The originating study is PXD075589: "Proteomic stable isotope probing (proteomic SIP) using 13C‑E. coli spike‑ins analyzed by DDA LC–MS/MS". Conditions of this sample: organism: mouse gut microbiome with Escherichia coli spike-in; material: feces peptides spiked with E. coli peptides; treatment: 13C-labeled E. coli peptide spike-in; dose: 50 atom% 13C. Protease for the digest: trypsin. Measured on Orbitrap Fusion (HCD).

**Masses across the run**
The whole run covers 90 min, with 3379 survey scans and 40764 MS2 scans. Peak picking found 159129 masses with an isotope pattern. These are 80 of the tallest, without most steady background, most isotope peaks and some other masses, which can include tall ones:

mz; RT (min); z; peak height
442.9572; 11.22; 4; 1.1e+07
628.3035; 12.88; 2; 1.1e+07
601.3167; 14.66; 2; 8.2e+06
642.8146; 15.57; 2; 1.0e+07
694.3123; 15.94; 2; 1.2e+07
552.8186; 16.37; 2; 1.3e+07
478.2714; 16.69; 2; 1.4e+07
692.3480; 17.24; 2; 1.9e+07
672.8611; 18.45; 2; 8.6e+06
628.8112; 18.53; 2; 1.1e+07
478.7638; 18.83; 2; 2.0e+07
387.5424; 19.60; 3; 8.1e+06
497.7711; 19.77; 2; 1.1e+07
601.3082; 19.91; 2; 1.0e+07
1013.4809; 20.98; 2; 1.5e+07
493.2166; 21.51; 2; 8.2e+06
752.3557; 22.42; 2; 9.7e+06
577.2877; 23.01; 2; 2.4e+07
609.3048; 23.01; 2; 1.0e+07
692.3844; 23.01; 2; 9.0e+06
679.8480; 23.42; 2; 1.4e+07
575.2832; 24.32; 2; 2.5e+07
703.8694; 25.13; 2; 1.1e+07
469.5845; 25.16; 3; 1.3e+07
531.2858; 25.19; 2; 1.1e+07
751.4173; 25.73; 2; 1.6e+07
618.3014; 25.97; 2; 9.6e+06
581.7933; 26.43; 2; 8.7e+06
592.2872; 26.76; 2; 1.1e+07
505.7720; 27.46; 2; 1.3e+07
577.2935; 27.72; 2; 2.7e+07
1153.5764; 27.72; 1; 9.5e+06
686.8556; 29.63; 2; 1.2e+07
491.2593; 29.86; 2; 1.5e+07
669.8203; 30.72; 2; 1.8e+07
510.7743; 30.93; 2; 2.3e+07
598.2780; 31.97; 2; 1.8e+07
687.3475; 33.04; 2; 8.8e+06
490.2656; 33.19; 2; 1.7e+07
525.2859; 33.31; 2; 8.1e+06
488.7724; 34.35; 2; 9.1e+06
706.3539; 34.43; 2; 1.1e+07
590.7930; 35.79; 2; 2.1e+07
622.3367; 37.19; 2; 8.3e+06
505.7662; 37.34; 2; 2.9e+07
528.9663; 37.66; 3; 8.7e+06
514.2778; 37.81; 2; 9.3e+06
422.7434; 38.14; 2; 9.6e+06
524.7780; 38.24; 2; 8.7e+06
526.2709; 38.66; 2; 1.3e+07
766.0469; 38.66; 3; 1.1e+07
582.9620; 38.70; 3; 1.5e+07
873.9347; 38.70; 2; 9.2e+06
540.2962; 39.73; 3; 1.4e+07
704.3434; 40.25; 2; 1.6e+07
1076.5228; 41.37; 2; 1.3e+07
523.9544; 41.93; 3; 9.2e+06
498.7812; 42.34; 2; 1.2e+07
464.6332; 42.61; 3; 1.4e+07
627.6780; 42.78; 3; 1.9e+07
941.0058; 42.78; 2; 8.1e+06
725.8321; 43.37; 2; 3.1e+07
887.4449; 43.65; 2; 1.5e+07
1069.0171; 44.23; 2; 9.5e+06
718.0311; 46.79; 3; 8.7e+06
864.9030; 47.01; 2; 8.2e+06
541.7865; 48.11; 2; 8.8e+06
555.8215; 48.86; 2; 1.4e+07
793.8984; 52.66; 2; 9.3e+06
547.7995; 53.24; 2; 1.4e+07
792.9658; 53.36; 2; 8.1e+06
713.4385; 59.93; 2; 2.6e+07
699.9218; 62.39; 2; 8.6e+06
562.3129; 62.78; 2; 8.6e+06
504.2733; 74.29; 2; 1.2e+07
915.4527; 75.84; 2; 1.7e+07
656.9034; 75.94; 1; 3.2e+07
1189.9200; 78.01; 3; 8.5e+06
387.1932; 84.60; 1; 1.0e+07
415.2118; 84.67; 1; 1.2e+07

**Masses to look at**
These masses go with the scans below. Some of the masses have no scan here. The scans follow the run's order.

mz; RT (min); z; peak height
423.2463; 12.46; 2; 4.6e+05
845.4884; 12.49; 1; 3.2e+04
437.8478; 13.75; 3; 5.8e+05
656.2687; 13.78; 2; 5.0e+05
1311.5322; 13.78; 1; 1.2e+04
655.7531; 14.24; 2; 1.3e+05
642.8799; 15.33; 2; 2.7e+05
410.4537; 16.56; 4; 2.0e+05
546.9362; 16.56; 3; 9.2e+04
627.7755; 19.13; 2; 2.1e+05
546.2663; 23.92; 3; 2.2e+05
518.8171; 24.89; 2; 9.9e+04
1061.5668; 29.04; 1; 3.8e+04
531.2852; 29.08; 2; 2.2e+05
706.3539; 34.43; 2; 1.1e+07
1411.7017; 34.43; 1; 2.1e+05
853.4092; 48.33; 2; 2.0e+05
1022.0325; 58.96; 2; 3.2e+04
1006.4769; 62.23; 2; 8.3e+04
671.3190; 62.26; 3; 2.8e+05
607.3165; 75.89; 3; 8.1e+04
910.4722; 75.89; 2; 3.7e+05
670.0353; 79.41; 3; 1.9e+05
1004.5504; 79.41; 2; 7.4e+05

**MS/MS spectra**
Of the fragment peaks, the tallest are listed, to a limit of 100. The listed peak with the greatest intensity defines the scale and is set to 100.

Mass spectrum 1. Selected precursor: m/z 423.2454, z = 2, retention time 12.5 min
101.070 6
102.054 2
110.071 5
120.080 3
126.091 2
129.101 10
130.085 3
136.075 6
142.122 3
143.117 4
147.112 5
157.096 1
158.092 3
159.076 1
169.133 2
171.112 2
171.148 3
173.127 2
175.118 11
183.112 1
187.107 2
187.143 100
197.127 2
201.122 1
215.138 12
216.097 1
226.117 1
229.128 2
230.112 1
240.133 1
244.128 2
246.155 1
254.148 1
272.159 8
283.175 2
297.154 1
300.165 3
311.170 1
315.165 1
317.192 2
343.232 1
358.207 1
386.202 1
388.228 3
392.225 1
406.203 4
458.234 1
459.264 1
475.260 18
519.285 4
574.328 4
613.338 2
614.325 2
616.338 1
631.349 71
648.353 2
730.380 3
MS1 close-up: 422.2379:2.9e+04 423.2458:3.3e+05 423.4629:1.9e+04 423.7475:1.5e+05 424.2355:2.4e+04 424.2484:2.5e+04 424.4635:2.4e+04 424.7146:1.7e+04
Possible sequences:
1) TIGVSAAAR [0.99]
Labelled peaks: 129.10 GV-CO internal, 143.12 IG-CO internal, 157.10 GV internal, 158.09 y1-NH3, 159.08 SA internal, 171.11 IG internal, 175.12 y1, 187.11 VS internal, 187.14 a2, 197.13 b2-H2O, 215.14 b2, 226.12 GVS-H2O internal, 229.13 y2-NH3, 230.11 SAA internal, 244.13 GVS internal, 246.16 y2, 254.15 b3-H2O, 272.16 b3, 300.17 y3-NH3, 315.17 GVSA internal, 317.19 y3, 388.23 y4, 458.23 y5-NH3, 475.26 y5, 574.33 y6, 613.34 y7-H2O, 614.33 y7-NH3, 631.35 y7

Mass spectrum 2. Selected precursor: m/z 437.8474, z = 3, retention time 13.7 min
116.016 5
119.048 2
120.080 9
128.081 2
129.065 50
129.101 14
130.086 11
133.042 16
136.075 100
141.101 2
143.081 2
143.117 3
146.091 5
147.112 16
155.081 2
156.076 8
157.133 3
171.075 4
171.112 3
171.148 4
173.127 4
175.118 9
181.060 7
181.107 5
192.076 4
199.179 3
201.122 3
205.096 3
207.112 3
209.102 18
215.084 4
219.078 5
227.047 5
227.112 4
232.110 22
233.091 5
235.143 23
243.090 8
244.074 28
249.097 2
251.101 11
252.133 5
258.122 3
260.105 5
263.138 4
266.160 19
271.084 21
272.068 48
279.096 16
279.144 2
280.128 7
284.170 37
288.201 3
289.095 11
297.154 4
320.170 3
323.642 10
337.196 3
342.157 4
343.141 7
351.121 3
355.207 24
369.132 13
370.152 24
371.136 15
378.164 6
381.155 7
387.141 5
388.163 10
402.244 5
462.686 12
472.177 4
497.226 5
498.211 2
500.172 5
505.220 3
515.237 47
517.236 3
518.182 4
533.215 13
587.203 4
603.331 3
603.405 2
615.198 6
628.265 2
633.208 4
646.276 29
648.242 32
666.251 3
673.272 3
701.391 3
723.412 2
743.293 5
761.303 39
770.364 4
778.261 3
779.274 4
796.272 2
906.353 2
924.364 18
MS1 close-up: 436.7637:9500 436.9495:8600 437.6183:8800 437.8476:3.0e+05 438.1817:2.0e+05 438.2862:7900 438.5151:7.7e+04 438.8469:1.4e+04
Possible sequences:
1) QC[Carbamidomethyl]VYDMC[Carbamidomethyl]AHK [0.99]
Labelled peaks: 129.10 y1-H2O, 130.09 y1-NH3, 133.04 Imm-C(cam), 136.08 Imm-Y, 147.11 y1, 181.11 AH-CO internal, 209.10 AH internal, 232.11 C[Carbamidomethyl]V-CO internal, 235.14 VY-CO internal, 251.10 YD-CO internal, 258.12 y4²⁺, 260.11 C[Carbamidomethyl]V internal, 263.14 VY internal, 266.16 y2-H2O, 271.08 b2-H2O, 272.07 b2-NH3, 279.10 YD internal, 284.17 y2, 289.10 b2, 323.64 y5²⁺, 337.20 y3-H2O, 355.21 y3, 369.13 C[Carbamidomethyl]AH internal, 370.15 b3-H2O, 371.14 b3-NH3, 378.16 VYD internal, 381.16 y6²⁺, 388.16 b3, 462.69 y7²⁺, 497.23 y4-H2O, 498.21 y4-NH3, 500.17 MC[Carbamidomethyl]AH internal, 515.24 y4, 533.22 b4-H2O, 646.28 y5, 648.24 b5-H2O, 666.25 b5, 743.29 y6-H2O, 761.30 y6, 779.27 b6-H2O, 906.35 y7-H2O, 924.36 y7

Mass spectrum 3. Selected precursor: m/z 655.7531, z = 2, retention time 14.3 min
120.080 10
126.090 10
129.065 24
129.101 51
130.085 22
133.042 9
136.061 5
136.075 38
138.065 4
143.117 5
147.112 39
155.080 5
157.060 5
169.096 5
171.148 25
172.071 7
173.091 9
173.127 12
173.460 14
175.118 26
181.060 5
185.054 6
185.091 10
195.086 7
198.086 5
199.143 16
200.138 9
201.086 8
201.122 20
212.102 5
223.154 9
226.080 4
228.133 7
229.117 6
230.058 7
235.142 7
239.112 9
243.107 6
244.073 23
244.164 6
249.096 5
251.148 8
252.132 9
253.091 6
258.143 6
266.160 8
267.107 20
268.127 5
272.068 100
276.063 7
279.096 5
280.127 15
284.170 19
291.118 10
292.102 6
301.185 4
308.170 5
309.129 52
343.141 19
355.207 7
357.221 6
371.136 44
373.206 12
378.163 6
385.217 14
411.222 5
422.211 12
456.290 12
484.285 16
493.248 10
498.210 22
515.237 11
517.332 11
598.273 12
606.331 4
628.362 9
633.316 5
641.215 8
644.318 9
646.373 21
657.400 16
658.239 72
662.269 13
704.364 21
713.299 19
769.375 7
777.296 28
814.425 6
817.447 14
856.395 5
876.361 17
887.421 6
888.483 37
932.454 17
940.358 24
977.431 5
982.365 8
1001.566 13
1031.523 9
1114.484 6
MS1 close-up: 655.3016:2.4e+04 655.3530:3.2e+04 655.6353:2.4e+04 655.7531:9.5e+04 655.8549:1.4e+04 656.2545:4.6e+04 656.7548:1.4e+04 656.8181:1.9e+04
Compared with scan 2, this peptide measures about 1.03 Da lighter. Recurring here: that scan's y1, y2, y3 and y4.
Possible sequences:
1) [Gln->pyro-Glu]-QC[Carbamidomethyl]VYDM[Oxidation]C[Carbamidomethyl]AHK [0.99]
Labelled peaks: 129.10 y1-H2O, 130.09 y1-NH3, 133.04 Imm-C(cam), 136.08 Imm-Y, 147.11 y1, 244.07 a2, 266.16 y2-H2O, 272.07 b2, 284.17 y2, 343.14 a3, 355.21 y3, 371.14 b3, 378.16 VYD internal, 498.21 y4-NH3, 515.24 y4, 598.27 y5-CH4SO, 662.27 y5, 713.30 y6-CH4SO, 777.30 y6, 876.36 y7-CH4SO, 940.36 y7

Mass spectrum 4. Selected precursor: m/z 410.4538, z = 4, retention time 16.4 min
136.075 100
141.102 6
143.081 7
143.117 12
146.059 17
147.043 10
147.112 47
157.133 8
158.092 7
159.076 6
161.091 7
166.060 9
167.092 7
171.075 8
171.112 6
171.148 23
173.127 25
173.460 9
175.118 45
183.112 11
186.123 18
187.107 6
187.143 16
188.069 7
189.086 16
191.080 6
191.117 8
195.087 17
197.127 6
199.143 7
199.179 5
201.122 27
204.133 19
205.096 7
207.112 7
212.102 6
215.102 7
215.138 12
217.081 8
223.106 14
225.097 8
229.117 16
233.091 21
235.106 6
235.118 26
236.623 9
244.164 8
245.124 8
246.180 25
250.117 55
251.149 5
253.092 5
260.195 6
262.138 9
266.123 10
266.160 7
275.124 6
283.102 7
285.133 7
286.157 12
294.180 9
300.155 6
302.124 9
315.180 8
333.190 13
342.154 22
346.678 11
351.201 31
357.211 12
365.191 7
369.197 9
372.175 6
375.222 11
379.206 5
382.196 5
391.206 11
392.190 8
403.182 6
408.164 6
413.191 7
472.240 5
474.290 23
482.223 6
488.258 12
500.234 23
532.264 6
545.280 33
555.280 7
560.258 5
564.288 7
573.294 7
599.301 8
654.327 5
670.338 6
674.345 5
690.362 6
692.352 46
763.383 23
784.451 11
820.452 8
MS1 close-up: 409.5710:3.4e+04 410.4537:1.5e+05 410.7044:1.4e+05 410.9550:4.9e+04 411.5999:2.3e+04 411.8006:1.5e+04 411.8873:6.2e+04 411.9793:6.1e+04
Possible sequences:
1) NYPHHGAVAFGHFGK [0.99]
Labelled peaks: 136.08 Imm-Y, 147.11 y1, 186.12 y2-H2O, 187.11 y2-NH3, 204.13 y2, 250.12 a2, 266.12 HGA internal, 333.19 y3-H2O, 342.15 FGH internal, 346.68 y6²⁺, 351.20 y3, 365.19 HGAV internal, 372.18 PHH internal, 382.20 y7²⁺, 403.18 HHGA internal, 413.19 AFGH internal, 488.26 y4, 500.23 PHHGA internal, 545.28 y5, 564.29 y11²⁺, 599.30 PHHGAV internal, 692.35 y6, 763.38 y7

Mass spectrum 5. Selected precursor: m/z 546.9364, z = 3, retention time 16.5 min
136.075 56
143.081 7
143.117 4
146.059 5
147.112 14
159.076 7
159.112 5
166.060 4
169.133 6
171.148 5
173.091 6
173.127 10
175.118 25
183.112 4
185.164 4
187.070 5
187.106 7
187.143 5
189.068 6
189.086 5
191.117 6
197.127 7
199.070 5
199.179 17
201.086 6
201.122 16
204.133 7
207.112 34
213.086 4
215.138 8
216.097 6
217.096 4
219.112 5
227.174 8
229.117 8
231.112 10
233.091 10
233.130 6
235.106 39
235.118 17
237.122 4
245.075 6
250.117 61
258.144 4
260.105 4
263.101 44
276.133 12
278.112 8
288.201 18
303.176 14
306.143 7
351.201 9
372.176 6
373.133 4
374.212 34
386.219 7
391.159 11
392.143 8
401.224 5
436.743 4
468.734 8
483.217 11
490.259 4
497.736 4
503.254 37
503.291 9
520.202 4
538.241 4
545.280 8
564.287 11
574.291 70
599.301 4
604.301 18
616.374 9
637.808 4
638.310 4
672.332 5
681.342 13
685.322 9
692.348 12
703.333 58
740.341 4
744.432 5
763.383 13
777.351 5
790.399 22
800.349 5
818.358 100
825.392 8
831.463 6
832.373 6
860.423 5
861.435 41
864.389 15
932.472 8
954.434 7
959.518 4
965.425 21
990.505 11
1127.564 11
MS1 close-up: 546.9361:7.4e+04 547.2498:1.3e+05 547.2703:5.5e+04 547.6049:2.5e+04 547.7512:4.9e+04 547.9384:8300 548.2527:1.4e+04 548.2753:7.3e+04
The same neutral mass as scan 4, at another charge and at about the same time. Recurring here: scan 4's y1, y2, y3, y5, y6, y7 and y11²⁺.
Possible sequences:
1) NYPHHGAVAFGHFGK [0.99]
Labelled peaks: 136.08 Imm-Y, 147.11 y1, 187.11 y2-NH3, 204.13 y2, 250.12 a2, 260.11 b2-H2O, 278.11 b2, 351.20 y3, 545.28 y5, 564.29 y11²⁺, 681.34 y13²⁺, 692.35 y6, 763.38 y7, 990.51 y10, 1127.56 y11
Apparently also in the isolation window: GAFDEAEAQR, 2+, precursor 547.25. Ions: 175.12 y1, 276.13 b3, 303.18 y2, 374.21 y3, 391.16 b4, 503.25 y4, 520.20 b5, 574.29 y5, 703.33 y6, 818.36 y7, 965.43 y8

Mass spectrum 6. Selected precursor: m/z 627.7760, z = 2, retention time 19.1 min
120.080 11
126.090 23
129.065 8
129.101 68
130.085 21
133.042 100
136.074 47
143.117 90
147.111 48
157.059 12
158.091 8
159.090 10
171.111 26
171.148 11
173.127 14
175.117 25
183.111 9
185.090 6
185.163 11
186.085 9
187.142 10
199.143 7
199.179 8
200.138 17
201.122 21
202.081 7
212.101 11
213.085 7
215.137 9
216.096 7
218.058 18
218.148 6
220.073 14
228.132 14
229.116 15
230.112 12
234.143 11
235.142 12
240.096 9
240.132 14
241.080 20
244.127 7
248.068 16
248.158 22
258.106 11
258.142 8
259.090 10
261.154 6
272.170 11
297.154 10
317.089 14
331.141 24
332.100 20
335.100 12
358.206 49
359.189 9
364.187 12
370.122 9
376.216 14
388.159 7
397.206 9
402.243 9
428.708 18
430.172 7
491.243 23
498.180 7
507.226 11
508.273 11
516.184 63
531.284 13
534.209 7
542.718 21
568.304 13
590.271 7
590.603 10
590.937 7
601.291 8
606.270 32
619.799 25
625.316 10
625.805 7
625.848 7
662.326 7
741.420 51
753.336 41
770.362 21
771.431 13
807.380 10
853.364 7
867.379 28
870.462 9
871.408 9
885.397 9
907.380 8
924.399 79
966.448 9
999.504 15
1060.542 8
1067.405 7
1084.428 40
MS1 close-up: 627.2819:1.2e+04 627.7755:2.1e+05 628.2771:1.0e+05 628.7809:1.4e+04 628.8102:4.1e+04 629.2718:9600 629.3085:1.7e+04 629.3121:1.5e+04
Possible sequences:
1) GLC[Carbamidomethyl]GNFDDQTK [0.99]
Labelled peaks: 120.08 Imm-F, 129.10 y1-H2O, 130.09 y1-NH3, 133.04 Imm-C(cam), 143.12 a2, 147.11 y1, 171.11 b2, 248.16 y2, 331.14 b3, 332.10 C[Carbamidomethyl]GN internal, 358.21 y3-H2O, 359.19 y3-NH3, 376.22 y3, 388.16 b4, 491.24 y4, 534.21 y9-NH3²⁺, 542.72 y9²⁺, 606.27 y5, 753.34 y6, 867.38 y7, 907.38 y8-NH3, 924.40 y8, 1067.41 y9-NH3, 1084.43 y9

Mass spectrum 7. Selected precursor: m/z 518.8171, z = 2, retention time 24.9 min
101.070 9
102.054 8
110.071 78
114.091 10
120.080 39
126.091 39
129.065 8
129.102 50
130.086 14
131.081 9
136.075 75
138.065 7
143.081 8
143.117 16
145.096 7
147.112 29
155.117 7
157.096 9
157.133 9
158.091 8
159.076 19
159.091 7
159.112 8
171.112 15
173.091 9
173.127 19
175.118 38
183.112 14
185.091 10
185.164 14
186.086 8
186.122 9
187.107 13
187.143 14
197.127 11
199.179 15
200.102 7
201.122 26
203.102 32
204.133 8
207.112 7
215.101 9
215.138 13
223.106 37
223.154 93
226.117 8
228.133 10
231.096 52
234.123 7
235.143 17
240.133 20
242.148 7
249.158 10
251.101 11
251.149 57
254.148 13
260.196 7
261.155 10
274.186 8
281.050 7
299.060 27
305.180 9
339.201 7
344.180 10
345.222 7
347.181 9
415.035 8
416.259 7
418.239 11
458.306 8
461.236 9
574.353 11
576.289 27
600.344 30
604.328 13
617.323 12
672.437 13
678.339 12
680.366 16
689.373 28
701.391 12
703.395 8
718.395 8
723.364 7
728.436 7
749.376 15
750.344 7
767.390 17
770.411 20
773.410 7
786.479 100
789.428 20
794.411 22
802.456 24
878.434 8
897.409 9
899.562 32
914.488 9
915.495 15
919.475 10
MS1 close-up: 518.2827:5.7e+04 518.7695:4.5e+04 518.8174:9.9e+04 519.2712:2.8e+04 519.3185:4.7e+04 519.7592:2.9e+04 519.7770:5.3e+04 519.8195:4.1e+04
Possible sequences:
1) HINTLILGR [0.99]
Labelled peaks: 110.07 Imm-H, 158.09 y1-NH3, 175.12 y1, 223.15 a2, 251.15 b2, 345.22 y3, 347.18 b3-H2O, 458.31 y4, 672.44 y6, 786.48 y7, 899.56 y8

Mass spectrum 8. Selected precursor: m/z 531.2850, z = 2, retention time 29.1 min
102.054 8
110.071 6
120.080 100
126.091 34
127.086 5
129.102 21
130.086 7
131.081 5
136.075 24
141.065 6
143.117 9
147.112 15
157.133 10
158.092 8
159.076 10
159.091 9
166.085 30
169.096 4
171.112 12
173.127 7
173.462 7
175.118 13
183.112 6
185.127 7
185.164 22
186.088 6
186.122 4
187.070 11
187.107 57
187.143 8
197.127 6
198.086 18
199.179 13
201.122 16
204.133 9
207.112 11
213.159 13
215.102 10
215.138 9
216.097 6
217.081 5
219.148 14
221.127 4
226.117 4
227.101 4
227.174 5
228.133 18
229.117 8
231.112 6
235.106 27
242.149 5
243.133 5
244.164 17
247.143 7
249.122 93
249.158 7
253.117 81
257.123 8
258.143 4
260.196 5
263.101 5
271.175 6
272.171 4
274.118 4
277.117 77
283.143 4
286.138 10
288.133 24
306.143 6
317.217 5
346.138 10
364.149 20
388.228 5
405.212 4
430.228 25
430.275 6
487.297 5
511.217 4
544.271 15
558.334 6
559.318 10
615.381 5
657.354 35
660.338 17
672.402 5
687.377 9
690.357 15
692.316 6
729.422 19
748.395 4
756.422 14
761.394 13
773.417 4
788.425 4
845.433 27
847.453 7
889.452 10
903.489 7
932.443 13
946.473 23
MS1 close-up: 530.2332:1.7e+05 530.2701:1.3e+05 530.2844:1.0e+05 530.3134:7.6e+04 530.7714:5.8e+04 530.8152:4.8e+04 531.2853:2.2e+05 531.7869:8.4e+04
Possible sequences:
1) GTFVINPEGK [0.99]
Labelled peaks: 102.05 Imm-E, 120.08 Imm-F, 129.10 y1-H2O, 130.09 y1-NH3, 131.08 a2, 141.07 b2-H2O, 147.11 y1, 159.08 b2, 186.12 y2-H2O, 187.11 y2-NH3, 204.13 y2, 288.13 b3-H2O, 306.14 b3, 405.21 b4, 430.23 y4, 544.27 y5, 657.35 y6, 756.42 y7, 903.49 y8

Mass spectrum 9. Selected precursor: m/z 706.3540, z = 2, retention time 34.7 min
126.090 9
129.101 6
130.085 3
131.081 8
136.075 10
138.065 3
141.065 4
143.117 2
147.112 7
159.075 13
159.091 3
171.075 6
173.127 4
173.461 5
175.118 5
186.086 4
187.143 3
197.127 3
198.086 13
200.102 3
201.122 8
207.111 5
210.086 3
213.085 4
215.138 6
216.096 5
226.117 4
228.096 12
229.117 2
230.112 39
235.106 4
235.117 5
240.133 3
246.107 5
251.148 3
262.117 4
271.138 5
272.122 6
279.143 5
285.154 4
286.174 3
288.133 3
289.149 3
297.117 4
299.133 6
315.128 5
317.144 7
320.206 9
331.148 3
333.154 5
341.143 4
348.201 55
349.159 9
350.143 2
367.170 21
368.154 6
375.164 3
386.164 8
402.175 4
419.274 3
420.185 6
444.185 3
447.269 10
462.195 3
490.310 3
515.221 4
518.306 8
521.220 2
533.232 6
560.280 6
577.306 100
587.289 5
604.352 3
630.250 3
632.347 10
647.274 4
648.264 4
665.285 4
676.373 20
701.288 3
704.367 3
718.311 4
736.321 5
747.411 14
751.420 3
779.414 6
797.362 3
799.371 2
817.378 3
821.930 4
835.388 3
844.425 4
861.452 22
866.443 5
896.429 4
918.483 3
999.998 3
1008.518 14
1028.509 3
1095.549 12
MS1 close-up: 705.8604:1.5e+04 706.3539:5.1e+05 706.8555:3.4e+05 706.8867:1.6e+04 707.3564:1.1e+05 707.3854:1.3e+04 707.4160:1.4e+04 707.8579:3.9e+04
Possible sequences:
1) ASGTSFNAVPLHPN [0.99]
Labelled peaks: 131.08 a2, 141.07 b2-H2O, 159.08 b2, 186.09 NA internal, 197.13 VP internal, 198.09 b3-H2O, 207.11 SF-CO internal, 213.09 y2-NH3, 216.10 b3, 228.10 SGT-H2O internal, 230.11 y2, 235.11 SF internal, 235.12 HP internal, 246.11 SGT internal, 251.15 LH internal, 262.12 FN internal, 285.15 NAV internal, 289.15 a4, 299.13 b4-H2O, 317.14 b4, 333.15 FNA internal, 348.20 PLH internal, 349.16 y3-H2O, 350.14 y3-NH3, 367.17 y3, 386.16 b5-H2O, 420.19 SFNA internal, 447.27 VPLH internal, 533.23 b6-H2O, 560.28 y5-NH3, 577.31 y5, 647.27 b7-H2O, 648.26 b7-NH3, 665.29 b7, 676.37 y6, 718.31 b8-H2O, 736.32 b8, 747.41 y7, 817.38 b9-H2O, 835.39 b9, 844.43 y8-NH3, 861.45 y8, 1008.52 y9, 1095.55 y10

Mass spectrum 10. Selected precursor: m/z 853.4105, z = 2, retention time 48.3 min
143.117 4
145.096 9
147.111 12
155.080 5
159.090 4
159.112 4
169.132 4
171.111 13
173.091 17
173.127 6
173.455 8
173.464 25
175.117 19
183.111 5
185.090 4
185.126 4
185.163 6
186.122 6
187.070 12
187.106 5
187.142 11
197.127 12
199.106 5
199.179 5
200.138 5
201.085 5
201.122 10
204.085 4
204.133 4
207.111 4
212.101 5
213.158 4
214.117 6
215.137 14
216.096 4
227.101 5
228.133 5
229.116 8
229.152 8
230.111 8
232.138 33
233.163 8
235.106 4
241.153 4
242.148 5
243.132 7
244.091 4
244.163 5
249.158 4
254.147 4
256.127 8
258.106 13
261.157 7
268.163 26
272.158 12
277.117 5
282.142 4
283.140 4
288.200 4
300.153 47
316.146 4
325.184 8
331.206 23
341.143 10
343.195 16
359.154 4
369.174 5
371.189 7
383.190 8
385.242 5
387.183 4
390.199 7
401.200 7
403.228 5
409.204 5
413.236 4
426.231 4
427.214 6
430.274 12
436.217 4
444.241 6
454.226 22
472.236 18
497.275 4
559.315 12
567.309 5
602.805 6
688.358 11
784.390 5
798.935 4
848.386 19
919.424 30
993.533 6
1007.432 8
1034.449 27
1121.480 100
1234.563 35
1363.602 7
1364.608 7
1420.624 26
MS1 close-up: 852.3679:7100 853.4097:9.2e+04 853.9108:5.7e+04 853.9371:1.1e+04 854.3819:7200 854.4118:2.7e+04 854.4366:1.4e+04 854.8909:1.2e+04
Possible sequences: not identified

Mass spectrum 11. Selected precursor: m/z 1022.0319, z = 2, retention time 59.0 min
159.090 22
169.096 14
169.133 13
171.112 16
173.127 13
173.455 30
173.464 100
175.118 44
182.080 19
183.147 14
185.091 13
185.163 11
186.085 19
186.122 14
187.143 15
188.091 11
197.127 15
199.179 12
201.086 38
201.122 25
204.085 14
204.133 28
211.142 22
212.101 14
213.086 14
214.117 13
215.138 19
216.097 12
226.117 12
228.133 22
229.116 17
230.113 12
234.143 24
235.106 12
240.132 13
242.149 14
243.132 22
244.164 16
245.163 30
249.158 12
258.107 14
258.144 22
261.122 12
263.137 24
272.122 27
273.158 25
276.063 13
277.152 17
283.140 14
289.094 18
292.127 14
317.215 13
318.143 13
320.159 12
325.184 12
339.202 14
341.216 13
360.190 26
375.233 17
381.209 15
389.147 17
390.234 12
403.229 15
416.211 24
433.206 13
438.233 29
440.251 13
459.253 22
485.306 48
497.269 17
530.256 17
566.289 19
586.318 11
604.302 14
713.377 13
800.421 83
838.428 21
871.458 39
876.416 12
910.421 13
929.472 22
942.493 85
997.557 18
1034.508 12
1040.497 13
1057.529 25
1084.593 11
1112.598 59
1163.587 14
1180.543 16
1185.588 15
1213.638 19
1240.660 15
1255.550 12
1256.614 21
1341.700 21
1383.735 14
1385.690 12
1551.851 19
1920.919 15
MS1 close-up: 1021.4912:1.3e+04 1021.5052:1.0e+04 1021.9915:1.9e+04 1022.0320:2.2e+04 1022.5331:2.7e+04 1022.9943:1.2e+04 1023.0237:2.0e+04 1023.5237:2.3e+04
Possible sequences:
1) AEAYGPLTQGIAAPVNDLSR [0.99]
Labelled peaks: 175.12 y1, 201.09 b2, 240.13 AAP internal, 242.15 GIA internal, 272.12 b3, 292.13 AYG internal, 318.14 YGP internal, 339.20 AAPV internal, 375.23 y3, 440.25 PLTQ internal, 497.27 PLTQG internal, 604.30 y5, 800.42 y7, 871.46 y8, 942.49 y9, 1112.60 y11, 1240.66 y12, 1341.70 y13, 1551.85 y15

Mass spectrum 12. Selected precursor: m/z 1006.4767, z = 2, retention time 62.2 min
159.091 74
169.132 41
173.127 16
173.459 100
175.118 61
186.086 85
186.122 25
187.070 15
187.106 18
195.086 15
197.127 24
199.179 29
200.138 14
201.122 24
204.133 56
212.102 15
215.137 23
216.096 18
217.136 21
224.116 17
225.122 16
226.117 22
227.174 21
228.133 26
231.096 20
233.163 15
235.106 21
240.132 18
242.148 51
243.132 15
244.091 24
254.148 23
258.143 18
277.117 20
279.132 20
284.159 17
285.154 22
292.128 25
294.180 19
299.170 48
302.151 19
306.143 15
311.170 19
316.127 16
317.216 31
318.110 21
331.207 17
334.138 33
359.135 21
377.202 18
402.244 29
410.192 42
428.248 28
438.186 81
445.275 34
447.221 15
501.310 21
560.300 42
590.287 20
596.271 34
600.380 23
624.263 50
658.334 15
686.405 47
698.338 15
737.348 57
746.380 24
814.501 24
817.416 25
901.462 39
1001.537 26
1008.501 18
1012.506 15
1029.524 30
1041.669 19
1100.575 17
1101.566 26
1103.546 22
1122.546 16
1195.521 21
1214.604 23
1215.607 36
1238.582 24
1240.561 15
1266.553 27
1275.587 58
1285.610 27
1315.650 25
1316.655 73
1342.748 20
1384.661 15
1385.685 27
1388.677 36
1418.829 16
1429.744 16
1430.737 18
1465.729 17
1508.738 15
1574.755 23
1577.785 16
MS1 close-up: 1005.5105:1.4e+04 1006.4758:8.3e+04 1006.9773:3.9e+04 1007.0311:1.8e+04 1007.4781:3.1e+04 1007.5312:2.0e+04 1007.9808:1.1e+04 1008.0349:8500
Possible sequences:
1) WGGHWLGDNTAAWDQLGK [0.99]
Labelled peaks: 159.09 Imm-W, 186.12 y2-H2O, 187.11 y2-NH3, 204.13 y2, 299.17 QLG internal, 317.22 y3, 410.19 a4, 428.25 y4-NH3, 438.19 b4, 445.28 y4, 560.30 y5, 596.27 a5, 624.26 b5, 737.35 b6, 746.38 y6, 817.42 y7, 1103.55 y10, 1195.52 b11, 1266.55 b12, 1275.59 y12, 1388.68 y13, 1574.76 y14

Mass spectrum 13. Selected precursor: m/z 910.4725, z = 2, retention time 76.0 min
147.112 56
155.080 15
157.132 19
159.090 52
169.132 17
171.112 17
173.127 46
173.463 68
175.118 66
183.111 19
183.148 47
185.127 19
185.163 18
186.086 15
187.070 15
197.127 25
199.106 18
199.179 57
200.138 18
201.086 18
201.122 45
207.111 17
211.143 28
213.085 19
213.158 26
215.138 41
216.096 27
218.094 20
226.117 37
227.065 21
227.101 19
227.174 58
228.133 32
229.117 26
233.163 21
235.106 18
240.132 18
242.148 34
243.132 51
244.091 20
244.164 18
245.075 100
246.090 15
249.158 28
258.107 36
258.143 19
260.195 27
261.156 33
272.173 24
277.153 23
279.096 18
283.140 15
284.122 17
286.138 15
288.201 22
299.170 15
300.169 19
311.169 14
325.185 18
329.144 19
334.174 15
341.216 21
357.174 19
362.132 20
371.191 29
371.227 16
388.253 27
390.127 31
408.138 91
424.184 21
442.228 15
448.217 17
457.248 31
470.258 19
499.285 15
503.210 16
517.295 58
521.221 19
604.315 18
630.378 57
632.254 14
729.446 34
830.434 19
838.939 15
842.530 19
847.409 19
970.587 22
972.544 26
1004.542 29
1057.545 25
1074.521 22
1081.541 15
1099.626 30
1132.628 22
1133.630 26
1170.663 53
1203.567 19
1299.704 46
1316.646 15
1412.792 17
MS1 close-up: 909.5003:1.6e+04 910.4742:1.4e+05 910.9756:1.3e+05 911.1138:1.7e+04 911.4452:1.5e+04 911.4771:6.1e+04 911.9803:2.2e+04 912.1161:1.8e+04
Possible sequences:
1) EDYLEAEQLVIEQLK [0.99]
Labelled peaks: 147.11 y1, 227.07 b2-H2O, 245.08 b2, 260.20 y2, 329.14 AEQ internal, 341.22 QLV internal, 371.19 EQL internal, 371.23 y3-NH3, 388.25 y3, 390.13 b3-H2O, 408.14 b3, 442.23 AEQL internal, 470.26 EQLV internal, 499.29 y4-H2O, 503.21 b4-H2O, 517.30 y4, 521.22 b4, 630.38 y5, 632.25 b5-H2O, 729.45 y6, 842.53 y7, 970.59 y8, 1099.63 y9, 1170.66 y10, 1299.70 y11, 1412.79 y12

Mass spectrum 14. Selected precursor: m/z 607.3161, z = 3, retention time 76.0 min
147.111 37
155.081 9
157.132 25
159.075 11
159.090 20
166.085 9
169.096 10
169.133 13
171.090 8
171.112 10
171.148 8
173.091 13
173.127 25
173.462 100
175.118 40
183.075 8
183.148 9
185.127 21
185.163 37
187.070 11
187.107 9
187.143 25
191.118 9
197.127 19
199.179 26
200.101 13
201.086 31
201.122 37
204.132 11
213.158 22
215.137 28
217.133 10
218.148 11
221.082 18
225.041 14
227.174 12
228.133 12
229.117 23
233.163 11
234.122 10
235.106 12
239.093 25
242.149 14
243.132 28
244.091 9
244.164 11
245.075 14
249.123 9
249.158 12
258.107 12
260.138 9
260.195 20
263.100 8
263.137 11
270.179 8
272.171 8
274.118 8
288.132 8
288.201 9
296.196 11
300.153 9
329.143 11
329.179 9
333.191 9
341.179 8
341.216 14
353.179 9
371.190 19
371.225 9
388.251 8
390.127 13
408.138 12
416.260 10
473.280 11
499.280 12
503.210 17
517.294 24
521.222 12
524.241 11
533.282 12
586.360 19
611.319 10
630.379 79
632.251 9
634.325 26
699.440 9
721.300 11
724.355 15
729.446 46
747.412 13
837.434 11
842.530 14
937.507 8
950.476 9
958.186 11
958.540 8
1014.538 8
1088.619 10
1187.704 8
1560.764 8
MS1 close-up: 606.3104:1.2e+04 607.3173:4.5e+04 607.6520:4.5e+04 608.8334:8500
Same neutral mass as scan 13, at another charge and at about the same time. The peaks in common include that scan's b4, y1, y2, y3, y4, y5, y6 and y7.
Possible sequences:
1) EDYLEAEQLVIEQLK [0.99]
Labelled peaks: 147.11 y1, 245.08 b2, 260.20 y2, 329.14 AEQ internal, 341.22 QLV internal, 353.18 EQL-H2O internal, 371.19 EQL internal, 371.23 y3-NH3, 388.25 y3, 390.13 b3-H2O, 408.14 b3, 499.28 y4-H2O, 503.21 b4-H2O, 517.29 y4, 521.22 b4, 630.38 y5, 632.25 b5-H2O, 721.30 b6, 729.45 y6, 837.43 y14-NH3²⁺, 842.53 y7

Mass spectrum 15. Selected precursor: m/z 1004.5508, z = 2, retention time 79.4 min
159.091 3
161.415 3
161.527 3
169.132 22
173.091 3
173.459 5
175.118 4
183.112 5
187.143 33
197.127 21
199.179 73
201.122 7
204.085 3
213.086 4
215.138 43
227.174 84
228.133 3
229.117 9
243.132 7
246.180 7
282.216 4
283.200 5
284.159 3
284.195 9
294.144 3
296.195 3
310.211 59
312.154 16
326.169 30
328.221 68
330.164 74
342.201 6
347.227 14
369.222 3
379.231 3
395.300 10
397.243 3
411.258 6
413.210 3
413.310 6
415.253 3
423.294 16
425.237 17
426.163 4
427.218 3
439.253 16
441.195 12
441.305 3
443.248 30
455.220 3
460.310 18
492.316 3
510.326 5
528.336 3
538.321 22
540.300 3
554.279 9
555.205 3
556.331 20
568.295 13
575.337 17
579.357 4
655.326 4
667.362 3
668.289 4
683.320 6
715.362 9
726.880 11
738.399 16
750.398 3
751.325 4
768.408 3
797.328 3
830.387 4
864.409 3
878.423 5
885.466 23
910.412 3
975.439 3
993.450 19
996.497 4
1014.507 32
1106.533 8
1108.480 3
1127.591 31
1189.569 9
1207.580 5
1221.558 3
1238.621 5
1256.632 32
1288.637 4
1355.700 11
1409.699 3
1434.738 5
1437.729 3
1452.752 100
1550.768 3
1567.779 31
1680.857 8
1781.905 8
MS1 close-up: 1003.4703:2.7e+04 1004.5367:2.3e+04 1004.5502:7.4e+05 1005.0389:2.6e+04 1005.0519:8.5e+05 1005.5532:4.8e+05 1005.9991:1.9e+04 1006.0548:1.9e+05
Possible sequences:
1) ILTLDPVEIEFYDLTVK [0.99]
Labelled peaks: 169.13 PV-CO internal, 183.11 TV-H2O internal, 187.14 LT-CO internal, 197.13 PV internal, 199.18 a2, 201.12 TV internal, 213.09 DP internal, 215.14 LT internal, 227.17 b2, 229.12 LD internal, 243.13 EI internal, 246.18 y2, 310.21 b3-H2O, 312.15 DPV internal, 326.17 LDP internal, 328.22 b3, 330.16 TLD internal, 342.20 VEI internal, 347.23 y3, 413.31 a4, 423.29 b4-H2O, 425.24 LDPV internal, 426.16 FYD internal, 427.22 TLDP internal, 439.25 PVEI internal, 441.20 DPVE internal, 441.31 b4, 443.25 LTLD internal, 460.31 y4, 528.34 a5, 538.32 b5-H2O, 555.21 EFYD internal, 556.33 b5, 568.30 PVEIE internal, 575.34 y5, 715.36 PVEIEF internal, 726.88 y12²⁺, 738.40 y6, 885.47 y7, 996.50 y8-H2O, 1014.51 y8, 1127.59 y9, 1238.62 y10-H2O, 1256.63 y10, 1355.70 y11, 1434.74 y12-H2O, 1452.75 y12, 1567.78 y13, 1680.86 y14, 1781.91 y15

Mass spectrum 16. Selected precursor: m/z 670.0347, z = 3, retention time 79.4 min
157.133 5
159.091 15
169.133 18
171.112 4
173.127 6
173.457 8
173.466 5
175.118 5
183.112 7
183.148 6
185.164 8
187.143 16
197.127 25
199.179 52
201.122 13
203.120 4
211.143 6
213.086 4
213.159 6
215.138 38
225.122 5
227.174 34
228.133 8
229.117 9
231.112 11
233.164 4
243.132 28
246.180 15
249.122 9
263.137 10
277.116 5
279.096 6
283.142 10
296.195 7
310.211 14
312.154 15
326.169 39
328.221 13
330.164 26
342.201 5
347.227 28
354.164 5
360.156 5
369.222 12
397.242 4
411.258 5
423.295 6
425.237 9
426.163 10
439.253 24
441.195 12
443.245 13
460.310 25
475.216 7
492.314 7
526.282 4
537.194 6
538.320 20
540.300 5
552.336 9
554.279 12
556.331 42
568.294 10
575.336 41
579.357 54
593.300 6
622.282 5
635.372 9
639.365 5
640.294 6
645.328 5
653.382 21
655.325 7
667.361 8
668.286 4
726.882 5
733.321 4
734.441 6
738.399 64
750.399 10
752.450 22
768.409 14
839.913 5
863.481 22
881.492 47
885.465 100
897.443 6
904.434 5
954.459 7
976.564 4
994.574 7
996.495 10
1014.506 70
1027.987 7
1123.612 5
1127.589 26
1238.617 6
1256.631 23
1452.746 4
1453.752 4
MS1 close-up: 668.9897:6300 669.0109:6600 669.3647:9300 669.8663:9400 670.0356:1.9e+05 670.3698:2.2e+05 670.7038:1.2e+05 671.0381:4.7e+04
The same neutral mass as scan 15, in a different charge state and at about the same time. Recurring here: that scan's y5, y6, y7, y8, y9, y10, y12 and y12²⁺.
Possible sequences:
1) ILTLDPVEIEFYDLTVK [0.99]
Labelled peaks: 169.13 PV-CO internal, 173.13 TV-CO internal, 183.11 TV-H2O internal, 187.14 LT-CO internal, 197.13 PV internal, 199.18 a2, 201.12 TV internal, 213.09 DP internal, 215.14 LT internal, 225.12 EI-H2O internal, 227.17 b2, 229.12 LD internal, 243.13 EI internal, 246.18 y2, 249.12 EF-CO internal, 277.12 EF internal, 279.10 YD internal, 310.21 b3-H2O, 312.15 DPV internal, 326.17 LDP internal, 328.22 b3, 330.16 TLD internal, 342.20 VEI internal, 347.23 y3, 423.30 b4-H2O, 425.24 LDPV internal, 426.16 FYD internal, 439.25 PVEI internal, 441.20 DPVE internal, 443.25 LTLD internal, 460.31 y4, 538.32 b5-H2O, 556.33 b5, 568.29 PVEIE internal, 575.34 y5, 635.37 b6-H2O, 653.38 b6, 726.88 y12²⁺, 734.44 b7-H2O, 738.40 y6, 752.45 b7, 863.48 b8-H2O, 881.49 b8, 885.47 y7, 976.56 b9-H2O, 994.57 b9, 996.50 y8-H2O, 1014.51 y8, 1123.61 b10, 1127.59 y9, 1238.62 y10-H2O, 1256.63 y10, 1452.75 y12, 1453.75 y12 13C

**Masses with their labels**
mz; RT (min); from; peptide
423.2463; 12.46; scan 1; TIGVSAAAR
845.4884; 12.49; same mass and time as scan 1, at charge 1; TIGVSAAAR
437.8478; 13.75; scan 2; QC[Carbamidomethyl]VYDMC[Carbamidomethyl]AHK
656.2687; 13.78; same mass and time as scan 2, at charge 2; QC[Carbamidomethyl]VYDMC[Carbamidomethyl]AHK
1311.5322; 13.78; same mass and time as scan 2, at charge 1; QC[Carbamidomethyl]VYDMC[Carbamidomethyl]AHK
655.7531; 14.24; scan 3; [Gln->pyro-Glu]-QC[Carbamidomethyl]VYDM[Oxidation]C[Carbamidomethyl]AHK
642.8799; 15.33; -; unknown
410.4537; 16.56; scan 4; NYPHHGAVAFGHFGK
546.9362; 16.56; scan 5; NYPHHGAVAFGHFGK
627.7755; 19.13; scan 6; GLC[Carbamidomethyl]GNFDDQTK
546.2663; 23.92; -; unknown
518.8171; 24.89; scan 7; HINTLILGR
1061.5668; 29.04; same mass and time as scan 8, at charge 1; GTFVINPEGK
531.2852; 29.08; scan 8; GTFVINPEGK
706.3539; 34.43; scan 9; ASGTSFNAVPLHPN
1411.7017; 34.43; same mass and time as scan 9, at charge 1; ASGTSFNAVPLHPN
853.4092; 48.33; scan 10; unknown
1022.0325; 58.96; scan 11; AEAYGPLTQGIAAPVNDLSR
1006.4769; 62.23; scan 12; WGGHWLGDNTAAWDQLGK
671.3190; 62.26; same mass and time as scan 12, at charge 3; WGGHWLGDNTAAWDQLGK
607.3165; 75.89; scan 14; EDYLEAEQLVIEQLK
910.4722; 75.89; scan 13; EDYLEAEQLVIEQLK
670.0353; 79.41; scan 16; ILTLDPVEIEFYDLTVK
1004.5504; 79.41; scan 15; ILTLDPVEIEFYDLTVK